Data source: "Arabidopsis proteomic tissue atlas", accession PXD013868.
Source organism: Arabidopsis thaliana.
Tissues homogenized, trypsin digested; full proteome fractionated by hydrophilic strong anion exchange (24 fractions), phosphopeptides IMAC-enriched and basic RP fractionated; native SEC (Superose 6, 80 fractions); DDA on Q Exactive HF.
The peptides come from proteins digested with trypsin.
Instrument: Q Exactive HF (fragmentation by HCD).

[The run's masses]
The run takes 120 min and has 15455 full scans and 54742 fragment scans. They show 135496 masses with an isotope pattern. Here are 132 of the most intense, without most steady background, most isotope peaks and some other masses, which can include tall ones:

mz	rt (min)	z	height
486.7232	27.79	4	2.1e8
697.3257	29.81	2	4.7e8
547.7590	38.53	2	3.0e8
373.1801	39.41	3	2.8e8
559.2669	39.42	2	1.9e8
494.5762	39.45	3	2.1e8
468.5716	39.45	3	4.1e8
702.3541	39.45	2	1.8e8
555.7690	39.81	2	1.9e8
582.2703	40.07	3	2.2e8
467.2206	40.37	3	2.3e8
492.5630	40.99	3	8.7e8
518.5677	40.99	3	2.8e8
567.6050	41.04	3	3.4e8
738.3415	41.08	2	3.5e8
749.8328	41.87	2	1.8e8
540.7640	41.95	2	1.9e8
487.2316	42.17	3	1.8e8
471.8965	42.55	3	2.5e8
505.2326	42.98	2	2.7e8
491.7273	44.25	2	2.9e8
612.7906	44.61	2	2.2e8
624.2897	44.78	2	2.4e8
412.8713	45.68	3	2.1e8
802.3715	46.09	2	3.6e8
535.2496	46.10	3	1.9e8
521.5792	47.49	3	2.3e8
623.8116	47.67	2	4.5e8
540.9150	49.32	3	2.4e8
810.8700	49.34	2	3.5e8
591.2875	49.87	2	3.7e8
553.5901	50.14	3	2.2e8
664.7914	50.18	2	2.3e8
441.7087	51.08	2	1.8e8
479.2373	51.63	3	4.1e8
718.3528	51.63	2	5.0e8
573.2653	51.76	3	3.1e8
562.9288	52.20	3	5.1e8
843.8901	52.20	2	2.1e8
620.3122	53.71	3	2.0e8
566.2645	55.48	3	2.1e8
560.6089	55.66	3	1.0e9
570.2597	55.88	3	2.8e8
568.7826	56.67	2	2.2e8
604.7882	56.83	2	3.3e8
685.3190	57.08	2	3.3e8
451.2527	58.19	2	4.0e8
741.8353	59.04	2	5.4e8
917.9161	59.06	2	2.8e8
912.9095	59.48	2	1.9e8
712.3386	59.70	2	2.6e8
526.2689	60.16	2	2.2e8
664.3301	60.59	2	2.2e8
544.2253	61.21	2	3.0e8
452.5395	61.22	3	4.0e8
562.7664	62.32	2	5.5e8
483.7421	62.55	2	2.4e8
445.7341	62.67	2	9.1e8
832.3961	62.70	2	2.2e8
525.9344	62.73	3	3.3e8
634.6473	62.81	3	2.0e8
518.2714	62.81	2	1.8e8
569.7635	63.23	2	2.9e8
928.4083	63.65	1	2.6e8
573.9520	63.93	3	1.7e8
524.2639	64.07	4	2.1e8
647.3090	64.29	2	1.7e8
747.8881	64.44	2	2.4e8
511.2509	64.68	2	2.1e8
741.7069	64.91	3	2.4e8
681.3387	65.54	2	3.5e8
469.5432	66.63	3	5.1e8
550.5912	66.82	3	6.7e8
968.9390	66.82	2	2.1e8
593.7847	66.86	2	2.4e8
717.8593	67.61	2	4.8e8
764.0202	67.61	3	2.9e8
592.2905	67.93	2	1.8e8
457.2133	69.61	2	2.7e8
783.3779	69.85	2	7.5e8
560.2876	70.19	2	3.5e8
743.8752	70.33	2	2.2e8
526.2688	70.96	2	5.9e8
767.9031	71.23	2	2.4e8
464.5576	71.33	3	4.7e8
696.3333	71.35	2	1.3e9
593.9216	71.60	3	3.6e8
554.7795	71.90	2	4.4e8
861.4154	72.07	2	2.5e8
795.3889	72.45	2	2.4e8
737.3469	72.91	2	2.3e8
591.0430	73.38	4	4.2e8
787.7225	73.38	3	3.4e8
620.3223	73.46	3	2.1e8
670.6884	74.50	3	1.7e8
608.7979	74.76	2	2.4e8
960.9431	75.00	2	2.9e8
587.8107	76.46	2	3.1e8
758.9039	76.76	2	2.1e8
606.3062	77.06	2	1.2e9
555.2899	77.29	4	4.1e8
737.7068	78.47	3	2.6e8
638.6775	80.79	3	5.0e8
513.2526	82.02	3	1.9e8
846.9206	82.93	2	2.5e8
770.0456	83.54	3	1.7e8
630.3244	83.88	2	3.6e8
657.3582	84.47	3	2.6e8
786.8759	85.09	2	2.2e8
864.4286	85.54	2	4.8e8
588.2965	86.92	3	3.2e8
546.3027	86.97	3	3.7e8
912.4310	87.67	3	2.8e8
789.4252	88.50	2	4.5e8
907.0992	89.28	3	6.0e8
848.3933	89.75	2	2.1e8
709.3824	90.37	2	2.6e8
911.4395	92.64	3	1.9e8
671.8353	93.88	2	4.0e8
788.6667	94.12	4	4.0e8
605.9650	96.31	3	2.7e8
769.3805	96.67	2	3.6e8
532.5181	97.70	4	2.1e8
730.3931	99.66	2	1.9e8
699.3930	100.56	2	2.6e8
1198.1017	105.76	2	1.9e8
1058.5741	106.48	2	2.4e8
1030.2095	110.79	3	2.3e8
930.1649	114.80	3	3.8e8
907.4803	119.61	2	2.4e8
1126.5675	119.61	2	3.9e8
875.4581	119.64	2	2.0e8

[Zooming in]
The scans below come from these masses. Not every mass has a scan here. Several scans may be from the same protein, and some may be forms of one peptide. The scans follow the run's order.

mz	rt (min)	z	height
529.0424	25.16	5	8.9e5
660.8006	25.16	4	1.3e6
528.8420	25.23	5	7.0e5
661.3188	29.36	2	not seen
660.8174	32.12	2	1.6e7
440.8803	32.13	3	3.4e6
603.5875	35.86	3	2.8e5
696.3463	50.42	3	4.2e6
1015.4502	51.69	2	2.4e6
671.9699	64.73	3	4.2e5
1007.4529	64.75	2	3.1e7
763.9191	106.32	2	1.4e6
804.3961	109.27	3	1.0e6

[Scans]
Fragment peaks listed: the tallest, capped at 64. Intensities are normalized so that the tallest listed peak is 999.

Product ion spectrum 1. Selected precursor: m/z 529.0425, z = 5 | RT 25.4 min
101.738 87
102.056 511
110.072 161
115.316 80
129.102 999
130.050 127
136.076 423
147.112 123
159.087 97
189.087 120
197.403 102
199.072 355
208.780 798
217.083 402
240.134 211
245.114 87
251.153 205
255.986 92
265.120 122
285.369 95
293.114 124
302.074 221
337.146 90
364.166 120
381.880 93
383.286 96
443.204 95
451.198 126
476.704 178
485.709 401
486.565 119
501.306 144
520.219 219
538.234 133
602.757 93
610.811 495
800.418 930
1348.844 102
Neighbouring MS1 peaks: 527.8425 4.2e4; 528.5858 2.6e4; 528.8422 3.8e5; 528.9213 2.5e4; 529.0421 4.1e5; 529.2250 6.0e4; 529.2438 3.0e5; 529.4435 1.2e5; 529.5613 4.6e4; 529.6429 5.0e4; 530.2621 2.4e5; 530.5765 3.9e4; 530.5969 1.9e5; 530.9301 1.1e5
Ions assigned: y1 (147.11) | y5 (501.31) | y8 (800.42) | y11++ (610.81) | b2 (251.15) | b6++ (364.17) | b8++ (451.20) | b10++ (538.23) | b11++ (602.76) | y1-H2O (129.10) | b9-H2O++ (485.71) | Imm-E (102.06) | Imm-H (110.07) | Imm-Y (136.08)
Peptide: IHHHDSSSSSESEYEKPDSPSAVK isolated at M+1 (fairly confident)

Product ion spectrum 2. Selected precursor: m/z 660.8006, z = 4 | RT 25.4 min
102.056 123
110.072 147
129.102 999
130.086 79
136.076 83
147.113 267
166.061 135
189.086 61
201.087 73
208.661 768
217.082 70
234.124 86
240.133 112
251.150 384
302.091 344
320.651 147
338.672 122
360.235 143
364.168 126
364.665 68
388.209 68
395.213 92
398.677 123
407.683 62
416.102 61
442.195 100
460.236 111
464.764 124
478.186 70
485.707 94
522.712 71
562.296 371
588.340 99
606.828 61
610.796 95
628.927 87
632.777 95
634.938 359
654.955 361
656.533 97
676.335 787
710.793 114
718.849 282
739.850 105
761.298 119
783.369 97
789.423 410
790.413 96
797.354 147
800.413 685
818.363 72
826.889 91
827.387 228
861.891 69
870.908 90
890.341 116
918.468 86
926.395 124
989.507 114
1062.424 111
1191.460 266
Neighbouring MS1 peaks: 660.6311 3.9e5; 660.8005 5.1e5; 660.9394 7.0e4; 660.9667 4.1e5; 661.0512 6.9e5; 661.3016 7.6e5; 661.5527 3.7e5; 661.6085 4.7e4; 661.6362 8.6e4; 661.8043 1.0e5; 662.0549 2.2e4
Ions assigned: y1 (147.11) | y6 (588.34) | y8 (800.41) | y9++ (464.76) | y13++ (718.85) | y14++ (783.37) | y15++ (826.89) | y22+++ (797.35) | b2 (251.15) | b3 (388.21) | b5++ (320.65) | b6++ (364.17) | b7++ (407.68) | b13++ (710.79) | y1-H2O (129.10) | y1-NH3 (130.09) | y15-NH3++ (818.36) | y16-NH3++ (861.89) | b7-H2O++ (398.68) | b8-H2O++ (442.20) | b9-H2O++ (485.71) | Imm-E (102.06) | Imm-H (110.07) | Imm-Y (136.08)
Peptide: IHHHDSSSSSESEYEKPDSPSAVK (confident)

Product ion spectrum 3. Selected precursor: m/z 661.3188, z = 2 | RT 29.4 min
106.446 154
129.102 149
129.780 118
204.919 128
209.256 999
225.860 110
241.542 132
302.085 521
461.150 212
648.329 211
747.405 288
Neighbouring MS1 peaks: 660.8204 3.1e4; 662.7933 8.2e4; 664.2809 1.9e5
Ions assigned: y5 (648.33) | y6 (747.41) | b4 (461.15) | y1-H2O (129.10)
Peptide: SDEEIVSEERK isolated at M+1 (fairly confident)

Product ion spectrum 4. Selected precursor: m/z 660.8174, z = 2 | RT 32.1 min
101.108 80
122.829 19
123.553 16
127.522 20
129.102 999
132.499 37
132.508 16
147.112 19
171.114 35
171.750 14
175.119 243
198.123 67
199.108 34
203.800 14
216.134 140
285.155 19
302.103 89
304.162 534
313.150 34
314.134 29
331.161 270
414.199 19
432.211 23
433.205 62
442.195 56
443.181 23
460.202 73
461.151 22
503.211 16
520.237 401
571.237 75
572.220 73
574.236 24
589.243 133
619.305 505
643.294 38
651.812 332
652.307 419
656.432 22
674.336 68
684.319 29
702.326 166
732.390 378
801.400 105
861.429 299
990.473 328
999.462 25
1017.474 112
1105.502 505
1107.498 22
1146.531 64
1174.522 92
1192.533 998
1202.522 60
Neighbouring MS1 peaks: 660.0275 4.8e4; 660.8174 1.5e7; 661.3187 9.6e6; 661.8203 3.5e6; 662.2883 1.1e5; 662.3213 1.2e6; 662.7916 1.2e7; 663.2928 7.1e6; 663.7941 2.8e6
Ions assigned: y1 (175.12) | y2 (304.16) | y3 (433.21) | y4 (520.24) | y5 (619.31) | y6 (732.39) | y7 (861.43) | y8 (990.47) | y9 (1105.50) | y10 (1192.53) | b2 (216.13) | b3 (331.16) | b4 (460.20) | b5 (589.24) | b6 (702.33) | b7 (801.40) | b9 (1017.47) | y4-NH3 (503.21) | y10-H2O (1174.52) | b2-H2O (198.12) | b2-NH3 (199.11) | b3-H2O (313.15) | b3-NH3 (314.13) | b4-H2O (442.20) | b4-NH3 (443.18) | b5-H2O (571.24) | b5-NH3 (572.22) | b6-H2O (684.32) | b9-H2O (999.46) | a1 (101.11) | a4 (432.21) | a6 (674.34) | precursor-H2O++ (651.81) | precursor-NH3++ (652.31) | int(SDEE) (461.15)
Peptide: KSDEEIVSEER (confident)

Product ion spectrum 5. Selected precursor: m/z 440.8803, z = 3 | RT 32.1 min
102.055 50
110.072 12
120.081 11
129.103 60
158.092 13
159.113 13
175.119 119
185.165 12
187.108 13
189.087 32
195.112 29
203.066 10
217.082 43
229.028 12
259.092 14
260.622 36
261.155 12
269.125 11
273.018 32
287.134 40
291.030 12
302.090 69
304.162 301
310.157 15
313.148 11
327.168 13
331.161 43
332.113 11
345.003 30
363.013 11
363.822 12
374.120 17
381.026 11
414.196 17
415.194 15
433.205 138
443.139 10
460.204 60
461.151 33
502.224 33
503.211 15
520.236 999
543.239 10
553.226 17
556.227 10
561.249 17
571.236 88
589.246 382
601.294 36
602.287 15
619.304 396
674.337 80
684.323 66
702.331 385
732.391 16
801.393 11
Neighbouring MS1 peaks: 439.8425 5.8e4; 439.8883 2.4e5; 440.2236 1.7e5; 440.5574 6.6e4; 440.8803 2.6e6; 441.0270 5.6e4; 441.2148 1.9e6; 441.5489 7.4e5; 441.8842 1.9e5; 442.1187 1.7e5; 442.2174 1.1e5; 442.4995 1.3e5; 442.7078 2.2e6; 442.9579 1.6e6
Same neutral mass as scan 4, at another charge and at about the same time. Shared peaks include scan 4's b6, b7, y1, y2, y3, y4, y5 and y6.
Ions assigned: y1 (175.12) | y2 (304.16) | y3 (433.21) | y4 (520.24) | y4++ (260.62) | y5 (619.30) | y5++ (310.16) | y6 (732.39) | b3 (331.16) | b4 (460.20) | b5 (589.25) | b6 (702.33) | b7 (801.39) | y1-NH3 (158.09) | y2-NH3 (287.13) | y3-H2O (415.19) | y4-H2O (502.22) | y4-NH3 (503.21) | y5-H2O (601.29) | b3-H2O (313.15) | b5-H2O (571.24) | b6-H2O (684.32) | a5 (561.25) | a6 (674.34) | int(VS-CO) (159.11) | int(VS) (187.11) | int(SE-CO) (189.09) | int(SD) (203.07) | int(SE) (217.08) | int(EE) (259.09) | int(DEE) (374.12) | int(SDEE) (461.15) | Imm-E (102.06)
Peptide: KSDEEIVSEER (confident)

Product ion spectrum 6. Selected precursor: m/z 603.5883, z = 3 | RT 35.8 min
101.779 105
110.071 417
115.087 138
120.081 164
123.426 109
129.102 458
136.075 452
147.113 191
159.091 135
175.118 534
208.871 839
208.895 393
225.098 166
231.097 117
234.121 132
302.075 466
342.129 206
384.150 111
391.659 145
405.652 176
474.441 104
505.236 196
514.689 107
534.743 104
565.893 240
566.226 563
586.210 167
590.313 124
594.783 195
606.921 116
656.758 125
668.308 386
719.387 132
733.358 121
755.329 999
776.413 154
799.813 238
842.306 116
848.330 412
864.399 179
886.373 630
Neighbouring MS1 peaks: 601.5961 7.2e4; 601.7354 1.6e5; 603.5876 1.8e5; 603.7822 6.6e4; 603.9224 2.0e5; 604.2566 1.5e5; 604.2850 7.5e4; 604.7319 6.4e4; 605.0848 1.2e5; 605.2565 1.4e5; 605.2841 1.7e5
Ions assigned: y1 (175.12) | y4 (505.24) | y5 (668.31) | y6 (755.33) | y7 (886.37) | y11++ (656.76) | y14++ (799.81) | y15++ (848.33) | y15+++ (565.89) | int(SH) (225.10) | int(PGND) (384.15) | int(PGNDSD) (586.21) | Imm-H (110.07) | Imm-Y (136.08)
Peptide: LPGNDSDSHMSYSQDR (confident)

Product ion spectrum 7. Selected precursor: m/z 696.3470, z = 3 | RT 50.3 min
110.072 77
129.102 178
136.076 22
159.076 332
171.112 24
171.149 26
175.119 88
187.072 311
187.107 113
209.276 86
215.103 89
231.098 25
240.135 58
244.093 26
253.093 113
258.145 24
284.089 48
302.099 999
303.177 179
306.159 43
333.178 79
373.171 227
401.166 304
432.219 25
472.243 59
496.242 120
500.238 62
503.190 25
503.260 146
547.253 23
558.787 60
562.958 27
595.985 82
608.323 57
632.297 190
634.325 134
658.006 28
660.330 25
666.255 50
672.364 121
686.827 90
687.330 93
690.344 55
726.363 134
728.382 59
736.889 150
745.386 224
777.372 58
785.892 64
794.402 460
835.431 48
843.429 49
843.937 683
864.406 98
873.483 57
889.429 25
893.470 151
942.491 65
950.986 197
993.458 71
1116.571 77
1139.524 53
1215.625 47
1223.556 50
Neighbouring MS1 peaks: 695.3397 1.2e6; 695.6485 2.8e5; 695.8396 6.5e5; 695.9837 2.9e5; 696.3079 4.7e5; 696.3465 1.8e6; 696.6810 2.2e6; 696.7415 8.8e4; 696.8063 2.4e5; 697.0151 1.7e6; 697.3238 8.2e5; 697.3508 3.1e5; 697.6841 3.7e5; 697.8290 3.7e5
Ions assigned: y1 (175.12) | y2 (303.18) | y3 (432.22) | y4 (503.26) | y5 (632.30) | y6 (745.39) | y7 (873.48) | y9 (1116.57) | y9++ (558.79) | y10 (1215.63) | y10++ (608.32) | y11++ (672.36) | y12++ (736.89) | y13++ (794.40) | y14++ (843.94) | y15++ (893.47) | y15+++ (595.99) | y16++ (950.99) | y16+++ (634.33) | y17+++ (658.01) | b2 (187.07) | b3 (302.10) | b4 (401.17) | b5 (500.24) | b13++ (728.38) | y13-NH3++ (785.89) | y14-NH3++ (835.43) | b3-H2O (284.09) | a2 (159.08) | a4 (373.17) | a5 (472.24) | precursor-H2O+++ (690.34) | int(DV-CO) (187.11) | int(DV) (215.10) | int(EK-H2O) (240.14) | int(NE) (244.09) | int(EK) (258.15)
Peptide: DADVVDEKVNEKLEAEQR (confident)

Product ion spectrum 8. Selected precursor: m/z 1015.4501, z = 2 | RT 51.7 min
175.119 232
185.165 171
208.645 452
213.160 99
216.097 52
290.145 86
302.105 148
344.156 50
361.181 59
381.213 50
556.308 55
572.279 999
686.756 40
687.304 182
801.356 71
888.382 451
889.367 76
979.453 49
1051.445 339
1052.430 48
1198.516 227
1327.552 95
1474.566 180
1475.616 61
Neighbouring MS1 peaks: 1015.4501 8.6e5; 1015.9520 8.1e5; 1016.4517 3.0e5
Ions assigned: y1 (175.12) | y2 (290.15) | y3 (361.18) | y5 (572.28) | y6 (687.30) | y7 (801.36) | y8 (888.38) | y9 (1051.45) | y10 (1198.52) | y11 (1327.55) | b2 (213.16) | b5 (556.31) | b8 (979.45) | y3-NH3 (344.16) | a2 (185.17) | int(SQ) (216.10)
Peptide: VLSQQM(+15.99)EFYSNDPNADR (confident)

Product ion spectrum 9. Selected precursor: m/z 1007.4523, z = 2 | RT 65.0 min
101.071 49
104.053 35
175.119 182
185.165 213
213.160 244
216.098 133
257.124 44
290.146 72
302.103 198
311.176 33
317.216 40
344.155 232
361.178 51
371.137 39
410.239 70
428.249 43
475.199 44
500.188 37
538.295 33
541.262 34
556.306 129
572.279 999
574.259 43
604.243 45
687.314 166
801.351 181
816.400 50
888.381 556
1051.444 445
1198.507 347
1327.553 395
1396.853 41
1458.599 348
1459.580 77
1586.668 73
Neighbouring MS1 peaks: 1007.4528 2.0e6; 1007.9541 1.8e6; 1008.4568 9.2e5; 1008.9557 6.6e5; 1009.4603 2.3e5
Compared with scan 8, the neutral mass is about 16.00 Da lighter. Recurring here: that scan's y3, y5, y6, y7, y8, y9, y10 and y11.
Ions assigned: y1 (175.12) | y2 (290.15) | y3 (361.18) | y5 (572.28) | y6 (687.31) | y7 (801.35) | y8 (888.38) | y9 (1051.44) | y10 (1198.51) | y11 (1327.55) | y12 (1458.60) | y13 (1586.67) | b2 (213.16) | b4 (428.25) | b5 (556.31) | b7 (816.40) | y3-NH3 (344.16) | b4-H2O (410.24) | b5-H2O (538.30) | a2 (185.17) | int(SQ) (216.10) | int(QQ) (257.12) | int(SQQM) (475.20) | Imm-Q (101.07) | Imm-M (104.05)
Peptide: VLSQQMEFYSNDPNADR (confident)

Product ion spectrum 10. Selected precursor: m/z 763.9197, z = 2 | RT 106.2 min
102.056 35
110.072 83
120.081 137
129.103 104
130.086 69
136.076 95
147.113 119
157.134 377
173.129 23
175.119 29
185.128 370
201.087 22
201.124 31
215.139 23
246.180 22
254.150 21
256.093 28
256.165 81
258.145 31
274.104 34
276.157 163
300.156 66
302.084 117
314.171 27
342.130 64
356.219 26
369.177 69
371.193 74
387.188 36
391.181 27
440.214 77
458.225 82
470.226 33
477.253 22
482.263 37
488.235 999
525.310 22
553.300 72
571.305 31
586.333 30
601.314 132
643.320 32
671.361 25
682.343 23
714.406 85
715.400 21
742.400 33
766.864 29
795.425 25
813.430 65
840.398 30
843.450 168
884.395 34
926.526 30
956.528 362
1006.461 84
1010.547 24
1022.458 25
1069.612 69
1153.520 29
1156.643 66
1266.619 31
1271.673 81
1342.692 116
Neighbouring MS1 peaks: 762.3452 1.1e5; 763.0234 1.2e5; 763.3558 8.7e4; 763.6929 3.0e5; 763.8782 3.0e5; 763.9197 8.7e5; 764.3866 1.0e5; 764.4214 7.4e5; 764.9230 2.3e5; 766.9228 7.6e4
Ions assigned: y1 (147.11) | y2 (276.16) | y3 (391.18) | y4 (488.24) | y5 (601.31) | y6 (714.41) | y7 (843.45) | y8 (956.53) | y9 (1069.61) | y10 (1156.64) | y11 (1271.67) | y12 (1342.69) | b2 (185.13) | b3 (256.17) | b4 (371.19) | b5 (458.23) | b6 (571.31) | b8 (813.43) | b9 (926.53) | y1-H2O (129.10) | y1-NH3 (130.09) | y2-H2O (258.15) | y4-H2O (470.23) | b5-H2O (440.21) | b6-H2O (553.30) | b8-H2O (795.43) | a2 (157.13) | int(SI-CO) (173.13) | int(SI) (201.12) | int(ADS-H2O) (256.09) | int(ADS) (274.10) | int(LAD) (300.16) | int(PDE) (342.13) | int(IIE) (356.22) | int(LADS) (387.19) | Imm-E (102.06)
Peptide: ALADSIIELIPDEK (confident)
Probably mixed in: RATGQEYAEFLHEFMC(+57.02)AVK (3+, m/z 763.03): y2 (246.18) | b6 (643.32) | y7 (884.40) | b9 (1006.46) | b10 (1153.52) | b11 (1266.62)

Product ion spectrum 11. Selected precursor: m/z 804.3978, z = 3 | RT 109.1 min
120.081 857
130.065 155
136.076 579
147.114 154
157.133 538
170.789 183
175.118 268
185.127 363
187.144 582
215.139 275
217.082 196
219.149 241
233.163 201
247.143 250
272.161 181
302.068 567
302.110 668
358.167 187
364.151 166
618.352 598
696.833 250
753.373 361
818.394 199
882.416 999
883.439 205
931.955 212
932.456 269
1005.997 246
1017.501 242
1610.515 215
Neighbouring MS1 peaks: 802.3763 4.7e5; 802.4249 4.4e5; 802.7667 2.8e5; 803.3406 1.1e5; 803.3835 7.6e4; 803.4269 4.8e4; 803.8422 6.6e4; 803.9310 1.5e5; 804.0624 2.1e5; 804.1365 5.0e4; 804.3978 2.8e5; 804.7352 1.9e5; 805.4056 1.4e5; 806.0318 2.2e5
Ions assigned: y1 (175.12) | y6 (618.35) | y13++ (696.83) | y14++ (753.37) | y16++ (882.42) | y17++ (931.96) | b2 (185.13) | b3 (272.16) | a2 (157.13) | int(LT-CO) (187.14) | int(LT) (215.14) | int(SE) (217.08) | int(FV-CO) (219.15) | int(FV) (247.14) | Imm-F (120.08) | Imm-Y (136.08) | y17++ M+1 (932.46)
Peptide: LASEFVEEISC(+57.02)GAYHVAALTSR isolated at M+1 (fairly confident)

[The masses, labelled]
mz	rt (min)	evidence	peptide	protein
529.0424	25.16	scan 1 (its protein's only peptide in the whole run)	IHHHDSSSSSESEYEKPDSPSAVK isolated at M+1	RTNLB5 (rests on one peptide)
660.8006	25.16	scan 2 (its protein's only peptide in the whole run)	IHHHDSSSSSESEYEKPDSPSAVK	RTNLB5 (rests on one peptide)
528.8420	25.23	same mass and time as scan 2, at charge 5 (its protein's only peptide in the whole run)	IHHHDSSSSSESEYEKPDSPSAVK	RTNLB5 (rests on one peptide)
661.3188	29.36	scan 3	SDEEIVSEERK isolated at M+1	MGO3.1
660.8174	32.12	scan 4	KSDEEIVSEER	MGO3.1
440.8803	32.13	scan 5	KSDEEIVSEER	MGO3.1
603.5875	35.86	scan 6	LPGNDSDSHMSYSQDR	VAMP713
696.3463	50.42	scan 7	DADVVDEKVNEKLEAEQR	MGO3.1
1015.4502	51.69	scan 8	VLSQQM(+15.99)EFYSNDPNADR	VAMP713
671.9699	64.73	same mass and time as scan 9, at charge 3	VLSQQMEFYSNDPNADR	VAMP713
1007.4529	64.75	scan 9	VLSQQMEFYSNDPNADR	VAMP713
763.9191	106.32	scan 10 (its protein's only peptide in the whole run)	ALADSIIELIPDEK	NPY5 (rests on one peptide)
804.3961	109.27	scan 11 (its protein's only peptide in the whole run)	LASEFVEEISC(+57.02)GAYHVAALTSR isolated at M+1	PRAF1 (rests on one peptide)

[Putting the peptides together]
- Scans 3, 4, 5 and 7: 3 peptides of Uncharacterized protein (MGO3.1, Q9LVH1). These scans cover residues 125-142 and 252-263 of its 292 residues.
- Scans 6, 8 and 9: 2 peptides of Vesicle-associated membrane protein 713 (VAMP713, Q9LFP1). These scans cover residues 36-51 and 111-127 of its 221 residues.